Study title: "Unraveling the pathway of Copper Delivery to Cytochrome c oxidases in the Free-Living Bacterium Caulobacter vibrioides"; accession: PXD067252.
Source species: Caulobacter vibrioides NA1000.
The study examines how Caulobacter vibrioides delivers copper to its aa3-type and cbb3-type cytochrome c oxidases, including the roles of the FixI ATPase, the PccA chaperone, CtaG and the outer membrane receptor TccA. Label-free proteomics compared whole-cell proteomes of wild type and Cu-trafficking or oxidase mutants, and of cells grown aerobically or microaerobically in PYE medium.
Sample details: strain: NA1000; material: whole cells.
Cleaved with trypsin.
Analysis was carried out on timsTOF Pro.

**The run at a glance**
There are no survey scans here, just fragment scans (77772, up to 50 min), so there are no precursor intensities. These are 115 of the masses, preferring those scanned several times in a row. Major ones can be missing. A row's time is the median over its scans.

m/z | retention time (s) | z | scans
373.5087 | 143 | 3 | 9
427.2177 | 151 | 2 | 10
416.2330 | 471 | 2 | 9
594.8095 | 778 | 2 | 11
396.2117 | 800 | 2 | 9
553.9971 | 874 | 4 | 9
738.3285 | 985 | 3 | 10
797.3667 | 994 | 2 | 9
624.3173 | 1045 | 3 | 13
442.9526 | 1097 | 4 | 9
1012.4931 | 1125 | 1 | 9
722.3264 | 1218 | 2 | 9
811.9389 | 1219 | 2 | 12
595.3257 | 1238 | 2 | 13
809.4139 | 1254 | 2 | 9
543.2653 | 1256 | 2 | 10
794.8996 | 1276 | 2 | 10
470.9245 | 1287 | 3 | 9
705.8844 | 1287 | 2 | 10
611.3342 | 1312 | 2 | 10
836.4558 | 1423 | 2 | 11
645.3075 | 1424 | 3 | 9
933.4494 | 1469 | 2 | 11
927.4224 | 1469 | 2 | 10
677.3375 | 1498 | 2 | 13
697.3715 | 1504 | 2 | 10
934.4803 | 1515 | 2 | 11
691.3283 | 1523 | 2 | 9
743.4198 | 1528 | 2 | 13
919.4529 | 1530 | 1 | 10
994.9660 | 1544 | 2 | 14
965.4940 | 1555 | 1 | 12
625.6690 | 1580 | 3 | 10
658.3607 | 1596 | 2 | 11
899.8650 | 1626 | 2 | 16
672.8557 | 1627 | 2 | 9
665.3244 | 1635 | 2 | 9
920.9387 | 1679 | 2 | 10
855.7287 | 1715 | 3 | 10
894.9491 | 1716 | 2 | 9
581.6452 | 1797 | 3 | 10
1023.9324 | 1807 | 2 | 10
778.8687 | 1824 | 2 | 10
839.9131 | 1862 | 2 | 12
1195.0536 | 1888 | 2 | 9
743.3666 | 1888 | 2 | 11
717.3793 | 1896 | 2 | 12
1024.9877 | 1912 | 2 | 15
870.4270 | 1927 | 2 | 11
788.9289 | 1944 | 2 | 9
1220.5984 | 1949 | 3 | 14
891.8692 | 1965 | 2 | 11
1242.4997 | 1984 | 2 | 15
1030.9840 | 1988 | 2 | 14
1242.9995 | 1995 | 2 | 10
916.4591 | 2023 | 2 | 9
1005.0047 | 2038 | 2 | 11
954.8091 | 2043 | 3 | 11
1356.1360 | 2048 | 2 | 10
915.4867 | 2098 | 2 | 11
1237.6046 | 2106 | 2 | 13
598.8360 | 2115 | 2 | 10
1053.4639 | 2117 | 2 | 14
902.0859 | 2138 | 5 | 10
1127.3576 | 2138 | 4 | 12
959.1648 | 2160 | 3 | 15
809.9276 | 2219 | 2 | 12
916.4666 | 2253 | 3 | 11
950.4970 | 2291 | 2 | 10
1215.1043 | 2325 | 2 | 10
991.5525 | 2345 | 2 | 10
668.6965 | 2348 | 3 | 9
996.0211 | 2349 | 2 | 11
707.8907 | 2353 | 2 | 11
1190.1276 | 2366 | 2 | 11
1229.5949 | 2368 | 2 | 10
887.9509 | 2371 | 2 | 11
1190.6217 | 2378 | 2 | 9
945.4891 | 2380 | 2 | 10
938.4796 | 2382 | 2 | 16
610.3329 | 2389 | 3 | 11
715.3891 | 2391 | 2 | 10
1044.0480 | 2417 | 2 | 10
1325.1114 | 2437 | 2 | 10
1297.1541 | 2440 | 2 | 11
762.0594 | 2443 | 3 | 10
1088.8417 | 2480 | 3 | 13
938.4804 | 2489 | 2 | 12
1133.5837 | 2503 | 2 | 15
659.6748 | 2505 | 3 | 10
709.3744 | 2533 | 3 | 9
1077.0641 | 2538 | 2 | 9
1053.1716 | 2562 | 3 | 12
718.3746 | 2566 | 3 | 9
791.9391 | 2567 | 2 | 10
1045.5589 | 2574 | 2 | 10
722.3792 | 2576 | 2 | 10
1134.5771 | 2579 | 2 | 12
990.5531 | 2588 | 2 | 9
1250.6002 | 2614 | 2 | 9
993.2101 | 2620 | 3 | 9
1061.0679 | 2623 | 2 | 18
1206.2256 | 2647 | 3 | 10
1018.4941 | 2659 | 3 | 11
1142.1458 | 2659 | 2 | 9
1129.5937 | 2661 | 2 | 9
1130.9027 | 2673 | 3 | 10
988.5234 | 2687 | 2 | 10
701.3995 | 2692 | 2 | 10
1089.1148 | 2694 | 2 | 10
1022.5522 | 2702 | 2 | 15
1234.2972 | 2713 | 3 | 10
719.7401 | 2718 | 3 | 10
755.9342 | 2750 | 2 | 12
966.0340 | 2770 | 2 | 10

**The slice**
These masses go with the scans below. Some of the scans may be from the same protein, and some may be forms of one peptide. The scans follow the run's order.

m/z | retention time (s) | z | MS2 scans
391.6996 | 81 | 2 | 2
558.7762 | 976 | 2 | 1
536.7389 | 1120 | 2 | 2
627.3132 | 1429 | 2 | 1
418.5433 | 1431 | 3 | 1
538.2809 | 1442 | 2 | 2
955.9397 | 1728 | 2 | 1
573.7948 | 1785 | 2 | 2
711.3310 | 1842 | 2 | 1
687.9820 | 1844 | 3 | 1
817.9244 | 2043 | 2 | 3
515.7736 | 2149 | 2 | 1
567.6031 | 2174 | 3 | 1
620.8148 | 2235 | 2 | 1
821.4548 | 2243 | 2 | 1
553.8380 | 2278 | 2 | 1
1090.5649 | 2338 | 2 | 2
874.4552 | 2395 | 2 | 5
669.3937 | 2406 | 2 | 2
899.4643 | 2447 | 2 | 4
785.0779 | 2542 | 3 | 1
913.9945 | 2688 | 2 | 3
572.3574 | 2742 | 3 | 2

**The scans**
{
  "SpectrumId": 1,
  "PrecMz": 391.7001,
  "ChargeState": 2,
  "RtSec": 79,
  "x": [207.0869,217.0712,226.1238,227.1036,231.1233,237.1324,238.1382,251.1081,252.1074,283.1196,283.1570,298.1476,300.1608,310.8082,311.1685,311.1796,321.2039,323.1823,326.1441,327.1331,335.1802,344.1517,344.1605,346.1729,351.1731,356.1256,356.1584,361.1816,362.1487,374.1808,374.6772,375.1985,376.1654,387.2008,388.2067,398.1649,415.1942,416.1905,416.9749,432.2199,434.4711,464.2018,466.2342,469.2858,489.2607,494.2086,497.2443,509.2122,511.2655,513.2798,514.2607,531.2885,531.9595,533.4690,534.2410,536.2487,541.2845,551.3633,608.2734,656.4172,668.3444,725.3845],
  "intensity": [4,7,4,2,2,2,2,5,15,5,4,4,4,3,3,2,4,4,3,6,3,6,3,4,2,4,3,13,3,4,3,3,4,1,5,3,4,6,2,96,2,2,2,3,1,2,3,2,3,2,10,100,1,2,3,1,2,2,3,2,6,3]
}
Marked peaks:
237.1324 → internal HV
252.1074 → b3
323.1823 → a4
344.1605 → y3-NH3
351.1731 → b4
361.1816 → y3
415.1942 → y4-NH3
432.2199 → y4
513.2798 → y5-H2O
514.2607 → y5-NH3
531.2885 → y5
608.2734 → b7
668.3444 → y6
Interpretation: GGHVAGER (prob. 99%)
Protein: hydroxymethylpyrimidine kinase (CCNA_03331, A0A0H3CC24)

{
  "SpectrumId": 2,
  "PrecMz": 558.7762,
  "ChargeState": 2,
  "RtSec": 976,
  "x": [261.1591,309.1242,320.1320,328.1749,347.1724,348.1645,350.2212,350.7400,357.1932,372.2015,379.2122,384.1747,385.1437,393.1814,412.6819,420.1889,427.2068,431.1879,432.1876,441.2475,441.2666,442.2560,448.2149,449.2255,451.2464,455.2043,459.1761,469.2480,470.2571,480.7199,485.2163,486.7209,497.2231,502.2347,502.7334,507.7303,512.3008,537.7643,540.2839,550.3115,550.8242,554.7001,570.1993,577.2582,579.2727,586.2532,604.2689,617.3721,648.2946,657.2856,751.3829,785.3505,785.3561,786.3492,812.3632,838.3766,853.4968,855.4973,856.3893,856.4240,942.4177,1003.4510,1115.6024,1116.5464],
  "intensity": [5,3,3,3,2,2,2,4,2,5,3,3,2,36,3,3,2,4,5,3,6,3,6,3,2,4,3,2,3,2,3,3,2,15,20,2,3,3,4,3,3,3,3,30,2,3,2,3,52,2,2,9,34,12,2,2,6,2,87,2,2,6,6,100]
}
Marked peaks:
261.1591 → b2
347.1724 → y3
384.1747 → y7-H2O++
393.1814 → y7++
420.1889 → y8-NH3++
427.2068 → internal FAHA
431.1879 → y4-NH3
448.2149 → y4
451.2464 → b4-H2O
469.2480 → b4
502.2347 → y9++
512.3008 → a5
540.2839 → b5
577.2582 → y5
648.2946 → y6
785.3561 → y7
838.3766 → y8-H2O
856.3893 → y8
942.4177 → b9
1003.4510 → y9
1116.5464 → precursor
Interpretation: IFAHAETGDR (prob. 99%)
Protein: NTF2 superfamily protein (CCNA_03898, A0A0H3ICS7)

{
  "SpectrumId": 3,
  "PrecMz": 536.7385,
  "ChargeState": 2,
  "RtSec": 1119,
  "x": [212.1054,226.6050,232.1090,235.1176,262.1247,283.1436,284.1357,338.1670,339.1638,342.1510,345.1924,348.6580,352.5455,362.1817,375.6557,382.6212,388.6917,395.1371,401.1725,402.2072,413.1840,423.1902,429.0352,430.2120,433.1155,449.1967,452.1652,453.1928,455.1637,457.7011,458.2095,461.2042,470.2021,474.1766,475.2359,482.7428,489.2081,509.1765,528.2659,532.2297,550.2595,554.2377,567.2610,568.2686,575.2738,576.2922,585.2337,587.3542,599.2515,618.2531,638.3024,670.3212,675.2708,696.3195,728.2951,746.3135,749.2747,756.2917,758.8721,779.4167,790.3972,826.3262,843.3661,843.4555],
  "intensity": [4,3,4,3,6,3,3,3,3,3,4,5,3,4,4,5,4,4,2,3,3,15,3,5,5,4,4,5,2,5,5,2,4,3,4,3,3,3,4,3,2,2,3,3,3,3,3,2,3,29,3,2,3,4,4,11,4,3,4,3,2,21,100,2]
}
Marked peaks:
212.1054 → b3-H2O
413.1840 → y7-H2O++
430.2120 → internal PQGF
449.1967 → y8-NH3++
457.7011 → y8++
618.2531 → y5
728.2951 → y6-H2O
746.3135 → y6
826.3262 → y7-NH3
843.3661 → y7
Interpretation: ASAPQGFHEE (prob. 90%)
Protein: Antitoxin ParD1 (parD1, P58091)

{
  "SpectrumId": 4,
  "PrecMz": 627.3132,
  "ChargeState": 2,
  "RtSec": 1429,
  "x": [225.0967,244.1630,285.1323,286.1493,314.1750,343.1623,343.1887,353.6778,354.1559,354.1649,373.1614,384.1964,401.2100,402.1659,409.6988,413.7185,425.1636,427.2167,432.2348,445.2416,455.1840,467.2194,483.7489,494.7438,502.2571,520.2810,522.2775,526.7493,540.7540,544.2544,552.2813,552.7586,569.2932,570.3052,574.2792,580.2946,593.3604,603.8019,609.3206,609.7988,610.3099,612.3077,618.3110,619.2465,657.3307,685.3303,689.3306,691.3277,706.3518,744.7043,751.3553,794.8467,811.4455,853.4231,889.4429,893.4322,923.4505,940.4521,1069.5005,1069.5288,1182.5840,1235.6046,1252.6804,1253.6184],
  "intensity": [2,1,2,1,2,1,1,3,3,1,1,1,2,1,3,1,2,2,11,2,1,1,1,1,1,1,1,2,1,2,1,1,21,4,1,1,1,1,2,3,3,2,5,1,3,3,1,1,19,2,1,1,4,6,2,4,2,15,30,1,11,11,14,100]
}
Marked peaks:
285.1323 → internal FH
314.1750 → b3
343.1623 → b6++
343.1887 → y2-H2O
353.6778 → y5++
401.2100 → b4
427.2167 → y6++
432.2348 → y3
569.2932 → y4
618.3110 → precursor-H2O++
685.3303 → b6
689.3306 → y5-NH3
706.3518 → y5
853.4231 → y6
893.4322 → b8
940.4521 → y7
1069.5005 → y8
1182.5840 → y9
1253.6184 → precursor
Interpretation: ALESFHHAWR (prob. 99%)
Protein: Aminopeptidase N (pepN, P37893)

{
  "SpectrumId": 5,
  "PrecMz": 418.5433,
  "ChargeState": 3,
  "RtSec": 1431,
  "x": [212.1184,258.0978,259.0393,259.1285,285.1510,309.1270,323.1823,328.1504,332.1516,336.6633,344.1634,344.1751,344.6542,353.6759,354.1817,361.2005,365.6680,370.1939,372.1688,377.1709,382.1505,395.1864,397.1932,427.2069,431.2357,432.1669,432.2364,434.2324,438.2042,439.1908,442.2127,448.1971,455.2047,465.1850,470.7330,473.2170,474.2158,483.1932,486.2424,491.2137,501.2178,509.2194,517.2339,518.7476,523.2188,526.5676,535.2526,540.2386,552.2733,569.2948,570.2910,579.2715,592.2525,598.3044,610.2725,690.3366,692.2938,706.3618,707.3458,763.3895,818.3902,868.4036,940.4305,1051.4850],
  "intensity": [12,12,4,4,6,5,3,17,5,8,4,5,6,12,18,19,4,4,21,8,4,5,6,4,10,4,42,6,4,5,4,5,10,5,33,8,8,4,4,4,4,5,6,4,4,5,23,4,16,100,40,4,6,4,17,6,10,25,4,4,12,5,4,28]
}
Same neutral mass as scan 4, at another charge and at about the same time. The peaks in common include scan 4's y3, y4, y5, y5++ and y6++.
Marked peaks:
285.1510 → y4++
344.1751 → y2-NH3
353.6759 → y5++
361.2005 → y2
372.1688 → internal SFH
395.1864 → internal HAW
427.2069 → y6++
432.2364 → y3
438.2042 → b8-H2O++
470.7330 → y7++
535.2526 → y8++
552.2733 → y4-NH3
569.2948 → y4
706.3618 → y5
1051.4850 → y8-H2O
Interpretation: ALESFHHAWR (prob. 99%)
Protein: Aminopeptidase N (pepN, P37893)

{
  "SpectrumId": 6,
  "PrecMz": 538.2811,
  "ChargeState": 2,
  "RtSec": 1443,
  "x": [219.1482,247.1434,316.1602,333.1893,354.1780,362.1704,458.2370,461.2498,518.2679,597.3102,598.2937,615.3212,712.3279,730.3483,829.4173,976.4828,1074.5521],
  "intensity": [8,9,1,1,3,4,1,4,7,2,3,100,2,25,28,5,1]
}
Marked peaks:
219.1482 → a2
247.1434 → b2
316.1602 → y3-NH3
333.1893 → y3
354.1780 → internal PGQA
362.1704 → internal FVD
461.2498 → y4
518.2679 → y5
597.3102 → b6-H2O
598.2937 → y6-NH3
615.3212 → b6
712.3279 → y7-H2O
730.3483 → y7
829.4173 → y8
976.4828 → y9
Interpretation: VFVDPGQASR (prob. 99%)
Protein: Aminopeptidase N (pepN, P37893)

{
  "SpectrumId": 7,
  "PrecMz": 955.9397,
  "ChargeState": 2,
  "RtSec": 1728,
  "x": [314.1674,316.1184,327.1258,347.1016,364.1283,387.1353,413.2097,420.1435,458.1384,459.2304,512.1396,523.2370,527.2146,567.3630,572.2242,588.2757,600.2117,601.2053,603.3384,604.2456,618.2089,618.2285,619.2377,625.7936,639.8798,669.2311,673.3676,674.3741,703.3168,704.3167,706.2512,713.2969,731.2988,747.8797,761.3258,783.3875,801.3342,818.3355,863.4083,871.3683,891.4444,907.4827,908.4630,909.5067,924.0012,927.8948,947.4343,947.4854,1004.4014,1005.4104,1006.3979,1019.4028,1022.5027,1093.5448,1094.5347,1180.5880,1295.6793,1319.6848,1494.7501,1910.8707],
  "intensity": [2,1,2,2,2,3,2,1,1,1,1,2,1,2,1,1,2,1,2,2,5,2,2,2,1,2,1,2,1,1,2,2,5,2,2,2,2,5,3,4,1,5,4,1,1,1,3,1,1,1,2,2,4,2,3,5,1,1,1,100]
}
Marked peaks:
347.1016 → b3
600.2117 → b6-H2O
618.2285 → b6
673.3676 → y6
713.2969 → b7-H2O
731.2988 → b7
818.3355 → b8
871.3683 → b9-H2O
907.4827 → y8
947.4343 → precursor-NH3++
1004.4014 → b10
1005.4104 → b10 isotope
1022.5027 → y9
1093.5448 → y10
1180.5880 → y11
1910.8707 → precursor
Interpretation: N(deam)AC(cam)AEALSADPHAENLAR (prob. 75%); alternatively something else (prob. 25%)
Protein: Aminopeptidase N (pepN, P37893), if the peptide is right

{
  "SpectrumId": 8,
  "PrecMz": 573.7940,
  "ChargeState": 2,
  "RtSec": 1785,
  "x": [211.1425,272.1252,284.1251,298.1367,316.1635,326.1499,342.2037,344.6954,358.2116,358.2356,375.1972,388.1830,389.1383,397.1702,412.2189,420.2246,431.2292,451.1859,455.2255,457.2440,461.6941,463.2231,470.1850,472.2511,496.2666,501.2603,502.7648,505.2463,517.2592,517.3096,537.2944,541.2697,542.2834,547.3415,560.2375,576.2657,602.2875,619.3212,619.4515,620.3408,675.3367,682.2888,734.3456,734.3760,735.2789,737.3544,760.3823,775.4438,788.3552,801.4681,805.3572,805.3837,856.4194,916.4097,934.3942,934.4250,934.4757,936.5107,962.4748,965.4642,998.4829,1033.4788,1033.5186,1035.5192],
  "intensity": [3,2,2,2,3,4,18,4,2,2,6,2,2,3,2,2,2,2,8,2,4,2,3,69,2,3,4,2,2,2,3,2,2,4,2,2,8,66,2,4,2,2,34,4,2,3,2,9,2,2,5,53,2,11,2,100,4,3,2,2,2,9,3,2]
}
Marked peaks:
316.1635 → internal FPA
342.2037 → b3
375.1972 → y3
455.2255 → y4-NH3
472.2511 → y4
517.2592 → y9++
602.2875 → y5-NH3
619.3212 → y5
675.3367 → b6
734.3456 → y6
788.3552 → y7-NH3
805.3837 → y7
916.4097 → y8-H2O
934.4250 → y8
1033.4788 → y9
Interpretation: LVEADFPAER (prob. 99%)
Protein: Metallo-beta-lactamase protein (CCNA_00854, A0A0H3C7Z2)

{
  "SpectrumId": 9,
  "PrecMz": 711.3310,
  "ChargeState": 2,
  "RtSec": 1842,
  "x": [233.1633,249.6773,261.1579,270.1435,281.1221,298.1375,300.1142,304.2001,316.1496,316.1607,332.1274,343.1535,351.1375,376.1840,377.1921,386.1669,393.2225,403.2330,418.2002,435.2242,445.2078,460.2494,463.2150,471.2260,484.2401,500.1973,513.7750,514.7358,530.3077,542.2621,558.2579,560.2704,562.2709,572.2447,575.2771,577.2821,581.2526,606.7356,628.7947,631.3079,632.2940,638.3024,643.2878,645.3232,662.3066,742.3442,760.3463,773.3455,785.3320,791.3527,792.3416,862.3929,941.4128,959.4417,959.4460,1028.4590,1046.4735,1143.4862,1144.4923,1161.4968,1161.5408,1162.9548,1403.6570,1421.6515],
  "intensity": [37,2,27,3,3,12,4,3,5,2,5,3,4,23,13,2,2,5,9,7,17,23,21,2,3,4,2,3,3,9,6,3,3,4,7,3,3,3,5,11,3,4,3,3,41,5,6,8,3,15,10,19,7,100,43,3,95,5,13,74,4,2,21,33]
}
Marked peaks:
233.1633 → a2
261.1579 → b2
298.1375 → internal PAE
316.1496 → internal LDS
376.1840 → b3
403.2330 → y3
435.2242 → a4
445.2078 → b4-H2O
460.2494 → y4
463.2150 → b4
500.1973 → internal PAESD
514.7358 → y10-H2O++
542.2621 → b5-H2O
558.2579 → y5-NH3
560.2704 → b5
572.2447 → y11-H2O++
575.2771 → y5
581.2526 → y11++
628.7947 → y12-H2O++
631.3079 → b6
662.3066 → y6
742.3442 → b7-H2O
760.3463 → b7
773.3455 → y7-H2O
791.3527 → y7
862.3929 → y8
959.4417 → y9
1028.4590 → y10-H2O
1046.4735 → y10
1143.4862 → y11-H2O
1161.4968 → y11
1421.6515 → precursor
Interpretation: FLDSPAESDGLDR (prob. 99%)
Protein: Metallo-beta-lactamase protein (CCNA_00854, A0A0H3C7Z2)

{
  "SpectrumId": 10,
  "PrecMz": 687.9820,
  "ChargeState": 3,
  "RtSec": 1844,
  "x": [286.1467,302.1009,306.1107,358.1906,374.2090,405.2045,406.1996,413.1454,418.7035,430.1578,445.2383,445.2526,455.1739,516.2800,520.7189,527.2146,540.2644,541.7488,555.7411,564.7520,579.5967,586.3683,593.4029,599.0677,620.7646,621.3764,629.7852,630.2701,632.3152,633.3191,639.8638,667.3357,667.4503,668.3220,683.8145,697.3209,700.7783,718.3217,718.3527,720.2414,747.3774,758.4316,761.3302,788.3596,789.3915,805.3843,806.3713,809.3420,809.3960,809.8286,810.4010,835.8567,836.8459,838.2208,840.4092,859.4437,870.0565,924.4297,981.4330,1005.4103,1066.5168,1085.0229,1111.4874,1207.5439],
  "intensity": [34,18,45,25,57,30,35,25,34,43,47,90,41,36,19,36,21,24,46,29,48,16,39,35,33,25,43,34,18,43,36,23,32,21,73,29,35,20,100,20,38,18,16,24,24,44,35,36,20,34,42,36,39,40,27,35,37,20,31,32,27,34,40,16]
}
Marked peaks:
286.1467 → y3-NH3
374.2090 → y4
405.2045 → b7++
445.2526 → y5
516.2800 → y6
555.7411 → b10++
620.7646 → b11-NH3++
683.8145 → y14++
718.3527 → y8
788.3596 → y9-NH3
805.3843 → y9
809.3420 → b15++
809.3960 → b7
835.8567 → b16-H2O++
924.4297 → b8
981.4330 → b9
Interpretation: LHGEMQIN(deam)GEFSSDAAAAGR (prob. 98%)
Protein: Aminopeptidase N (pepN, P37893)

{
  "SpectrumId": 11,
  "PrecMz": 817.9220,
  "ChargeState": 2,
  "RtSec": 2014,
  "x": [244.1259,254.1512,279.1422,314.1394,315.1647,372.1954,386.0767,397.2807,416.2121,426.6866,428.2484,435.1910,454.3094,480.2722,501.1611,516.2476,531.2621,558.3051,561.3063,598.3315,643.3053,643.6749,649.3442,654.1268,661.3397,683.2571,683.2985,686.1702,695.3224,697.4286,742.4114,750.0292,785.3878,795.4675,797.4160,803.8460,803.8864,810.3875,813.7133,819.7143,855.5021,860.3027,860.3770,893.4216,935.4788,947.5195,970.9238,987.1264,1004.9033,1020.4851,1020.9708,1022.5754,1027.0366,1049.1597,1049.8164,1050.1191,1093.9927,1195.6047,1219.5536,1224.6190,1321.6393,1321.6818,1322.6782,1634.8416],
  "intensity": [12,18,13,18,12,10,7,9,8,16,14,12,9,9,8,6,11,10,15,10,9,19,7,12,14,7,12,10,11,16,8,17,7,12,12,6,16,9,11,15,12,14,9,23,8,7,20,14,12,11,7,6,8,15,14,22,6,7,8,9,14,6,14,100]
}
Marked peaks:
558.3051 → b5
661.3397 → y12++
742.4114 → b7
855.5021 → b8
893.4216 → y8
1224.6190 → y11
1321.6393 → y12
1634.8416 → precursor
Interpretation: GQKPFAIIVGC(cam)SDSR (prob. 90%)
Protein: carbonic anhydrase (CCNA_03687, A0A0H3CE14)

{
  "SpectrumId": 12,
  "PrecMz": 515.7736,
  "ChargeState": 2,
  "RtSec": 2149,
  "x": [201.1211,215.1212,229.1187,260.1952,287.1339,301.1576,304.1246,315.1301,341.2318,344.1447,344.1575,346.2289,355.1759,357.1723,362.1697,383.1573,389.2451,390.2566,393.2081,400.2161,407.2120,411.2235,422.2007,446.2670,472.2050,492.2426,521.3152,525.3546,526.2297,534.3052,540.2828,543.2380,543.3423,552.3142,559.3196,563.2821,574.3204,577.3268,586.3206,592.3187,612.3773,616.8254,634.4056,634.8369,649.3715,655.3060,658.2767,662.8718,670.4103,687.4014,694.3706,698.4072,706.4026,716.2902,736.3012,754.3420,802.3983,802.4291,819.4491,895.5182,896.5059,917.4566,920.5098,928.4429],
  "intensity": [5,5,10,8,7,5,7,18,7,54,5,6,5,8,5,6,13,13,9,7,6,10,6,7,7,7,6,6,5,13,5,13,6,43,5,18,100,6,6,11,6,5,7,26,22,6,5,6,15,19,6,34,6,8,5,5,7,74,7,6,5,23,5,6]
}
Marked peaks:
201.1211 → a2
229.1187 → b2
260.1952 → y2
315.1301 → internal GADA
344.1447 → b3
393.2081 → y8-NH3++
446.2670 → y4
574.3204 → y6
687.4014 → y7
802.4291 → y8
917.4566 → y9
Interpretation: LDDIGADAIK (prob. 99%)
Protein: hydroxymethylpyrimidine kinase (CCNA_03331, A0A0H3CC24)

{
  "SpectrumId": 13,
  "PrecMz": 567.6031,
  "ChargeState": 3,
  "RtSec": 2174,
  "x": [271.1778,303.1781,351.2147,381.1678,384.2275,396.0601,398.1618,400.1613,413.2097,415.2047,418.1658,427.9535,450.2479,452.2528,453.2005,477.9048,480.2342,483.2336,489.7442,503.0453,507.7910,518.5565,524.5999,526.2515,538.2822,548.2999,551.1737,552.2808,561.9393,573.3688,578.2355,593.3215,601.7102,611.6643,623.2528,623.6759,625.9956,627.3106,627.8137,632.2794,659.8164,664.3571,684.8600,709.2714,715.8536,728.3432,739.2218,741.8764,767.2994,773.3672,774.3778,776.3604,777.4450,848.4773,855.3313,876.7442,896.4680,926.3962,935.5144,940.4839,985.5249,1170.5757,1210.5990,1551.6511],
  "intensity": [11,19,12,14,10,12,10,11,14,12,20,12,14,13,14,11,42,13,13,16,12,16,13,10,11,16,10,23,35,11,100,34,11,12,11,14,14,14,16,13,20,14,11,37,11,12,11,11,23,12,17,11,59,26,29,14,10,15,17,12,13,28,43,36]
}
Marked peaks:
303.1781 → y3
381.1678 → b3
418.1658 → y8-H2O++
480.2342 → b4
561.9393 → precursor-NH3+++
578.2355 → y5
593.3215 → b5
709.2714 → y6
777.4450 → b7
848.4773 → b8
935.5144 → b9
Interpretation: GWHVILAASGMC(cam)DAGR (prob. 98%)
Protein: Metallo-beta-lactamase protein (CCNA_00854, A0A0H3C7Z2)

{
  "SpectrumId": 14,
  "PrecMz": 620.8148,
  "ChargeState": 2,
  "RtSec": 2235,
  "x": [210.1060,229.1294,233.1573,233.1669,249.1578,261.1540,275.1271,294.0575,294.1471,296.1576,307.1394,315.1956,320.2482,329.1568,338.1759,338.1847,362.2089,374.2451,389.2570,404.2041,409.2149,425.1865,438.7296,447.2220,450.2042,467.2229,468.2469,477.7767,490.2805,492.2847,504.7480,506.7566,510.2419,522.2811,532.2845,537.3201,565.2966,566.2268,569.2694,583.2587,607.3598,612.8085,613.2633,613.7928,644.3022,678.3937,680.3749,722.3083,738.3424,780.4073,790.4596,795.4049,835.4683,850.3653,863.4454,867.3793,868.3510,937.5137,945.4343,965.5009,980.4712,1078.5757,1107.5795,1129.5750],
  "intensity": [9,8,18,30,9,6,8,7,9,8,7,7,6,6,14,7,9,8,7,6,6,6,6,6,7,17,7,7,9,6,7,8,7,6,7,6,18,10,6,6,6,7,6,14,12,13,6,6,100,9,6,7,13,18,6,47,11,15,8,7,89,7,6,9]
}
Marked peaks:
233.1669 → a2
338.1847 → y2
374.2451 → b3
425.1865 → y7-H2O++
447.2220 → internal FLEG
450.2042 → y3-NH3
467.2229 → y3
738.3424 → y6
850.3653 → y7-NH3
867.3793 → y7
980.4712 → y8
Interpretation: LFLEGVDEYR (prob. 99%)
Protein: NTF2 superfamily protein (CCNA_03898, A0A0H3ICS7)

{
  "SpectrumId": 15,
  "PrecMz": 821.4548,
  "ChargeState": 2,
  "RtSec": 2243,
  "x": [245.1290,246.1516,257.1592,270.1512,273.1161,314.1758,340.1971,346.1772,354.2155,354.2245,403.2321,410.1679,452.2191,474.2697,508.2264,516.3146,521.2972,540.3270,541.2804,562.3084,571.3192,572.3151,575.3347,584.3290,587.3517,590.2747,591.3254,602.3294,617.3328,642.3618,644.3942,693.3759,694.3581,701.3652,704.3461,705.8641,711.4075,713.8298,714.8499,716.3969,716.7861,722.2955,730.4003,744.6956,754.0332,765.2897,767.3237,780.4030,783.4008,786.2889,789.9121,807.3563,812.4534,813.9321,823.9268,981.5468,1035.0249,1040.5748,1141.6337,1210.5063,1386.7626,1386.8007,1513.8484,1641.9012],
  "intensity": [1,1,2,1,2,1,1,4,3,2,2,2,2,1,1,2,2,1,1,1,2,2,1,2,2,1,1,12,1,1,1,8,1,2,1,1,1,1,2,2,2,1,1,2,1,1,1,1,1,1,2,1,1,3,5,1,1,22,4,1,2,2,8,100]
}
Marked peaks:
257.1592 → b3
273.1161 → y2-NH3
346.1772 → internal PFT
354.2155 → b4
403.2321 → y3
474.2697 → internal KPFT
516.3146 → y4
562.3084 → y10-H2O++
571.3192 → y10++
584.3290 → b6-H2O
587.3517 → y5
602.3294 → b6
693.3759 → y12++
716.3969 → y6
812.4534 → precursor-H2O++
1040.5748 → y9
1141.6337 → y10
1513.8484 → y13
1641.9012 → precursor
Interpretation: AGKPFTPQVEALLDR (prob. 99%)
Protein: NTF2 superfamily protein (CCNA_03898, A0A0H3ICS7)

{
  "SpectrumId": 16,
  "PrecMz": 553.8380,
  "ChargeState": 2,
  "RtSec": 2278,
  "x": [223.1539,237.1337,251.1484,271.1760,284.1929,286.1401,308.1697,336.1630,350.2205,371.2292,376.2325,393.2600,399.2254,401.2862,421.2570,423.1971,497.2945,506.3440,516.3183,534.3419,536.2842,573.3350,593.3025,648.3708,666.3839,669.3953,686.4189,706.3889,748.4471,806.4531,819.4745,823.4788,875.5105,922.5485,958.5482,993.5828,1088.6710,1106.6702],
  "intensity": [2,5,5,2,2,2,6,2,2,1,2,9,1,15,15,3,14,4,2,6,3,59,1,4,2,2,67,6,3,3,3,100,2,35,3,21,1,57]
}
Marked peaks:
223.1539 → internal HL-CO
237.1337 → internal VH
251.1484 → internal HL
271.1760 → y2-NH3
284.1929 → b3
286.1401 → internal LGD
308.1697 → internal AVH
350.2205 → internal VHL
393.2600 → a4
399.2254 → internal LGDL
401.2862 → y3
421.2570 → b4
423.1971 → internal HLGD
497.2945 → y9++
506.3440 → a5
516.3183 → y4
534.3419 → b5
573.3350 → y5
669.3953 → y6-NH3
686.4189 → y6
706.3889 → b7
806.4531 → y7-NH3
819.4745 → b8
823.4788 → y7
922.5485 → y8
993.5828 → y9
1106.6702 → precursor
Interpretation: IAVHLGDLLR (prob. 99%)
Protein: Aminopeptidase N (pepN, P37893)

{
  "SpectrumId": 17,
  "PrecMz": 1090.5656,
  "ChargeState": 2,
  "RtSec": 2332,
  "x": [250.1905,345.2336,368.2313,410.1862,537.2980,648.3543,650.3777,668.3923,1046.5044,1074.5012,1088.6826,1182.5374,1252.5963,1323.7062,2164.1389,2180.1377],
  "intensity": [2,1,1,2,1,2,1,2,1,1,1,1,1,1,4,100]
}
Marked peaks:
650.3777 → b7-H2O
668.3923 → b7
1252.5963 → y12
2180.1377 → precursor
Interpretation: LPITGSVFLAHGEPDATEGLR (prob. 60%); alternatively something else (prob. 40%)
Protein: Metallo-beta-lactamase protein (CCNA_00854, A0A0H3C7Z2), if the peptide is right

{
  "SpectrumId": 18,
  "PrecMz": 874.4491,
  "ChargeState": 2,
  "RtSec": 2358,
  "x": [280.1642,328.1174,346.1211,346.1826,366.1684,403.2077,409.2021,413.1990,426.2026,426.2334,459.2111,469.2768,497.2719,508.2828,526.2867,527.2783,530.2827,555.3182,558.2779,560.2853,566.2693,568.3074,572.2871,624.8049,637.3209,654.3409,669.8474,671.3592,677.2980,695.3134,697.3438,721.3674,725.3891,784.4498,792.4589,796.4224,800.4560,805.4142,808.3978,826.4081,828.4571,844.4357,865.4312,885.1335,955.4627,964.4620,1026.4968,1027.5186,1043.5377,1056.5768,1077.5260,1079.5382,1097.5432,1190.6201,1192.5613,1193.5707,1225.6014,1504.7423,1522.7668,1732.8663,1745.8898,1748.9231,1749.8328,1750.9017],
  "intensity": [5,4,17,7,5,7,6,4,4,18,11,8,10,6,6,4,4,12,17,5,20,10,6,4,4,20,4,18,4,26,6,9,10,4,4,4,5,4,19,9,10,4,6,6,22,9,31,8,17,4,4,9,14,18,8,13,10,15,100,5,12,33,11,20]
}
Marked peaks:
328.1174 → b3-H2O
346.1211 → b3
459.2111 → b4
530.2827 → a5
558.2779 → b5
671.3592 → b6
721.3674 → y6
784.4498 → b7
865.4312 → precursor-H2O++
964.4620 → y8
1027.5186 → b9
1077.5260 → y9
1190.6201 → y10
Interpretation: DTEIVLLDQAQM(ox)TVR (prob. 90%)
Protein: Aminopeptidase N (pepN, P37893)

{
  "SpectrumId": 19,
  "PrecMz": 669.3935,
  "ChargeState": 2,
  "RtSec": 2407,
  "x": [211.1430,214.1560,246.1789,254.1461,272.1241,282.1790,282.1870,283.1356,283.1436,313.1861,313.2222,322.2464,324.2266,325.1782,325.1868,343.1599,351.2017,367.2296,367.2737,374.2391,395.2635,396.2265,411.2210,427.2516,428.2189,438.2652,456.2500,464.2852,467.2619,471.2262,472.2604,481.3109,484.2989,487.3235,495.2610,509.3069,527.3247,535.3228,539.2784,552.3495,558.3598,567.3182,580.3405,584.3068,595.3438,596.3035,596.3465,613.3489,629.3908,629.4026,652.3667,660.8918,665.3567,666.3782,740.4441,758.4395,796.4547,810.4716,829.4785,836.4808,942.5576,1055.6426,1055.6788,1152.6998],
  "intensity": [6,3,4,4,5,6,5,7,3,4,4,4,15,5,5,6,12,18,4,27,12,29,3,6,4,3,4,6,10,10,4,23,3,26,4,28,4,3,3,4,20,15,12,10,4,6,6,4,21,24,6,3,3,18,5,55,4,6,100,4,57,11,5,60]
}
Marked peaks:
211.1430 → internal PL
246.1789 → y2
272.1241 → internal AEA
282.1790 → internal APL
283.1436 → b4
313.1861 → internal AAIG
324.2266 → internal PLL
343.1599 → internal AEAA
374.2391 → y4
395.2635 → internal APLL
396.2265 → b5
427.2516 → internal LLAE
481.3109 → a6
487.3235 → y5
509.3069 → b6
552.3495 → a7
558.3598 → y6
580.3405 → b7
595.3438 → internal PLLAEA
629.4026 → y7
758.4395 → y8
829.4785 → y9
942.5576 → y10
1055.6426 → y11
1152.6998 → y12
Interpretation: GGAPLLAEAAIGAVK (prob. 99%)
Protein: hydroxymethylpyrimidine kinase (CCNA_03331, A0A0H3CC24)

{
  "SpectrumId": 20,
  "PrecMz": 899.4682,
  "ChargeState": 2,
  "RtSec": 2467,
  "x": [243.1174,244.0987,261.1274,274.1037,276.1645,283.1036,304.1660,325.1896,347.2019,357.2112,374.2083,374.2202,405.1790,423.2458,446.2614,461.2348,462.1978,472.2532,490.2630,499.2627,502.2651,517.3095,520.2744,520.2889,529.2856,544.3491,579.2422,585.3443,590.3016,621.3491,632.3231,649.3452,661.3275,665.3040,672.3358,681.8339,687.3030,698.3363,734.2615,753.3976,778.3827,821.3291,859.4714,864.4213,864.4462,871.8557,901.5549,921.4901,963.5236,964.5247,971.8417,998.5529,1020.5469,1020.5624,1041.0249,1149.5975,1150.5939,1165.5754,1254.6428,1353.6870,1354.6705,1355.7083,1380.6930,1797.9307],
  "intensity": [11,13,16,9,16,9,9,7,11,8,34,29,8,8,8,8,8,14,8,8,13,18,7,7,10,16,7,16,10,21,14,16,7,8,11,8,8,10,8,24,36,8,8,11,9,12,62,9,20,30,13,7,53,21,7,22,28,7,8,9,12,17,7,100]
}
Marked peaks:
243.1174 → b2-H2O
261.1274 → b2
276.1645 → y2
347.2019 → y3
374.2083 → b3
405.1790 → internal AGFE
502.2651 → b5
585.3443 → b6-CH4SO
621.3491 → a6
649.3452 → b6
753.3976 → y7
778.3827 → b7
963.5236 → y9
1020.5469 → y10
1149.5975 → y11
1150.5939 → y11 isotope
1353.6870 → y13
1380.6930 → b13
1797.9307 → precursor
Interpretation: LM(ox)LAGFEGPIYATAATR (prob. 99%)
Protein: Metallo-beta-lactamase protein (CCNA_00854, A0A0H3C7Z2)

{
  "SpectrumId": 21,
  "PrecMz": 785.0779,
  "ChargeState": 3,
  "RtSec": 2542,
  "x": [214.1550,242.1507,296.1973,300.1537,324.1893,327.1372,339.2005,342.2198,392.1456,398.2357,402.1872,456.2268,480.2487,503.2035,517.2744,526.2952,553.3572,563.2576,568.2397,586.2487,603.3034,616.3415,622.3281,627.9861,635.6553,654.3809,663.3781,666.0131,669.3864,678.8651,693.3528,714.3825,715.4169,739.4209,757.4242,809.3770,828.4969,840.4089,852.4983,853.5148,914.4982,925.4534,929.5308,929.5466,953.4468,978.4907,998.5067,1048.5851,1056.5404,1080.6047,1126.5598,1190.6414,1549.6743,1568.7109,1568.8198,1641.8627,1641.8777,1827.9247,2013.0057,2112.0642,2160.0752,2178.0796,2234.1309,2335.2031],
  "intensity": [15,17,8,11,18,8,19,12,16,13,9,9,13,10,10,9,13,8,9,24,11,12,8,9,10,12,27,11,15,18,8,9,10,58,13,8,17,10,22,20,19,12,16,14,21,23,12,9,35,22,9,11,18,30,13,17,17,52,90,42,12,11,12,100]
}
Marked peaks:
214.1550 → a2
242.1507 → b2
300.1537 → internal LAD
324.1893 → b3-NH3
392.1456 → internal FED
398.2357 → b4
526.2952 → b5
553.3572 → y4
678.8651 → y11++
714.3825 → y12++
739.4209 → y6
809.3770 → b8-H2O
852.4983 → y7
978.4907 → y17++
998.5067 → y18-NH3++
1056.5404 → y19++
1080.6047 → y9
1126.5598 → b11-H2O
1641.8627 → y14
1827.9247 → y16
2013.0057 → y18
2112.0642 → y19
Interpretation: QLVGQGEDVAFEDILADIHKR (prob. 99%)
Protein: Cytidylate kinase (cmk, B8H6A7)

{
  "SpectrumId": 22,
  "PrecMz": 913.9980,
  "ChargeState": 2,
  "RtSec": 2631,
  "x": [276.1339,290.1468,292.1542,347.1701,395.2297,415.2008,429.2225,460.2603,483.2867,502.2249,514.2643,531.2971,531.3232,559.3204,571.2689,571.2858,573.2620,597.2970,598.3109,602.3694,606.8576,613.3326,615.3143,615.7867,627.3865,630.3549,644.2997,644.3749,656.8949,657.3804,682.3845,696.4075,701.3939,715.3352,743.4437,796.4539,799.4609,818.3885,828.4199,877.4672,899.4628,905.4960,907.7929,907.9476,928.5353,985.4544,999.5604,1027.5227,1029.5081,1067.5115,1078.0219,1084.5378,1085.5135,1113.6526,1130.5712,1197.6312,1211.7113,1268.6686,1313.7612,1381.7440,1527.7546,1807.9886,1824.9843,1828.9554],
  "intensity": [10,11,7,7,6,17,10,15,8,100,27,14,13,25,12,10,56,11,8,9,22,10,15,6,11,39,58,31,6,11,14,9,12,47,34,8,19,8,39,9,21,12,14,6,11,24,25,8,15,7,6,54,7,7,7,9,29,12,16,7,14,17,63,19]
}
Marked peaks:
276.1339 → internal FQ
290.1468 → y2
347.1701 → internal AFQ
502.2249 → y4
514.2643 → y10++
559.3204 → b5
573.2620 → y5
602.3694 → a6
613.3326 → b6-NH3
630.3549 → b6
644.2997 → y6
715.3352 → y7
743.4437 → b7
828.4199 → y8
899.4628 → y9
928.5353 → b9
999.5604 → b10
1027.5227 → y10
1067.5115 → y11-NH3
1084.5378 → y11
1197.6312 → y12
1268.6686 → y13
1381.7440 → y14
Interpretation: VAFQLALGQALAAAPDDR (prob. 99%)
Protein: Metallo-beta-lactamase protein (CCNA_00854, A0A0H3C7Z2)

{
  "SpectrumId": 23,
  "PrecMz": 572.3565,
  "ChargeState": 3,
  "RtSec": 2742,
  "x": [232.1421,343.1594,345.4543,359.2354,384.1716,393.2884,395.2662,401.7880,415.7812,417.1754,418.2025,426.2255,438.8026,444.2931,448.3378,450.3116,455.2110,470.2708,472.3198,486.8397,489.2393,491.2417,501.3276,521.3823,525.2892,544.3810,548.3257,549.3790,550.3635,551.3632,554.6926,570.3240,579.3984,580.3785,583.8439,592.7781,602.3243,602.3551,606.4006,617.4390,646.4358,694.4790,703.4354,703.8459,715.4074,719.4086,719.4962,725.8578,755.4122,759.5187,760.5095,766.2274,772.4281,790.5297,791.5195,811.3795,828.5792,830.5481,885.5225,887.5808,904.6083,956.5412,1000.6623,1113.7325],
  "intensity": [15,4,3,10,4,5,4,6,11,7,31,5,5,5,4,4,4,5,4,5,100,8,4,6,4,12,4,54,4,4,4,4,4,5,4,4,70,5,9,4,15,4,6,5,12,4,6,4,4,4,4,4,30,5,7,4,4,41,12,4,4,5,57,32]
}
Marked peaks:
232.1421 → y2
395.2662 → internal IPIA
415.7812 → b8++
418.2025 → y4
470.2708 → y10-NH3++
472.3198 → b9++
489.2393 → y5
521.3823 → a5
549.3790 → b5
583.8439 → y12++
602.3243 → y6
646.4358 → b6
715.4074 → y7
755.4122 → y8-NH3
759.5187 → b7
772.4281 → y8
830.5481 → b8
885.5225 → y9
956.5412 → y10
1000.6623 → b10
1113.7325 → b11
Interpretation: KPLPIPIAIGLLAADGR (prob. 99%)
Protein: Aminopeptidase N (pepN, P37893)

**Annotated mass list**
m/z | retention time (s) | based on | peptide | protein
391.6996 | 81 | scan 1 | GGHVAGER | hydroxymethylpyrimidine kinase (A0A0H3CC24)
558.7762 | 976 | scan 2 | IFAHAETGDR | NTF2 superfamily protein (A0A0H3ICS7)
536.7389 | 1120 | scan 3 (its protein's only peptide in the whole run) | ASAPQGFHEE | parD1 (rests on one peptide)
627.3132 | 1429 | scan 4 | ALESFHHAWR | pepN
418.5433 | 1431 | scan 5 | ALESFHHAWR | pepN
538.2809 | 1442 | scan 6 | VFVDPGQASR | pepN
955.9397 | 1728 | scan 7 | N(deam)AC(cam)AEALSADPHAENLAR (uncertain) | pepN, if the peptide is right
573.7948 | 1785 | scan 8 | LVEADFPAER | Metallo-beta-lactamase protein (A0A0H3C7Z2)
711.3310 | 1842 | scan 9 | FLDSPAESDGLDR | Metallo-beta-lactamase protein (A0A0H3C7Z2)
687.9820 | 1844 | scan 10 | LHGEMQIN(deam)GEFSSDAAAAGR | pepN
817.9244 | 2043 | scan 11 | GQKPFAIIVGC(cam)SDSR | carbonic anhydrase (A0A0H3CE14)
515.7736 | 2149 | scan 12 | LDDIGADAIK | hydroxymethylpyrimidine kinase (A0A0H3CC24)
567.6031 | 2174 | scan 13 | GWHVILAASGMC(cam)DAGR | Metallo-beta-lactamase protein (A0A0H3C7Z2)
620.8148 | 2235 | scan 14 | LFLEGVDEYR | NTF2 superfamily protein (A0A0H3ICS7)
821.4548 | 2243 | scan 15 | AGKPFTPQVEALLDR | NTF2 superfamily protein (A0A0H3ICS7)
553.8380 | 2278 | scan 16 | IAVHLGDLLR | pepN
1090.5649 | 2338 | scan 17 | LPITGSVFLAHGEPDATEGLR (uncertain) | Metallo-beta-lactamase protein (A0A0H3C7Z2), if the peptide is right
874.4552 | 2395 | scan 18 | DTEIVLLDQAQM(ox)TVR | pepN
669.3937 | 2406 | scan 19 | GGAPLLAEAAIGAVK | hydroxymethylpyrimidine kinase (A0A0H3CC24)
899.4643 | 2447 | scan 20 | LM(ox)LAGFEGPIYATAATR | Metallo-beta-lactamase protein (A0A0H3C7Z2)
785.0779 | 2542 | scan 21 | QLVGQGEDVAFEDILADIHKR | cmk
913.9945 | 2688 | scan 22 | VAFQLALGQALAAAPDDR | Metallo-beta-lactamase protein (A0A0H3C7Z2)
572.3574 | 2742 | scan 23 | KPLPIPIAIGLLAADGR | pepN

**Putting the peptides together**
- Scans 1, 12 and 19: 3 peptides of hydroxymethylpyrimidine kinase (CCNA_03331, A0A0H3CC24). These scans cover residues 71-80, 115-129 and 179-186 of its 267 residues.
- Scans 2, 14 and 15: 3 peptides of NTF2 superfamily protein (CCNA_03898, A0A0H3ICS7). These scans cover residues 67-86 and 125-139 of its 145 residues.
- Scans 4, 5, 6, 10, 16, 18 and 23: 6 peptides of Aminopeptidase N (pepN, P37893). These scans cover residues 215-224, 481-497, 501-515, 640-649, 651-670 and 724-733 of its 863 residues. Scan 7 may belong here too.
- Scans 8, 9, 13, 20 and 22: 5 peptides of Metallo-beta-lactamase protein (CCNA_00854, A0A0H3C7Z2). These scans cover residues 75-91, 317-329, 332-347, 444-453 and 496-513 of its 530 residues. Scan 17 may belong here too.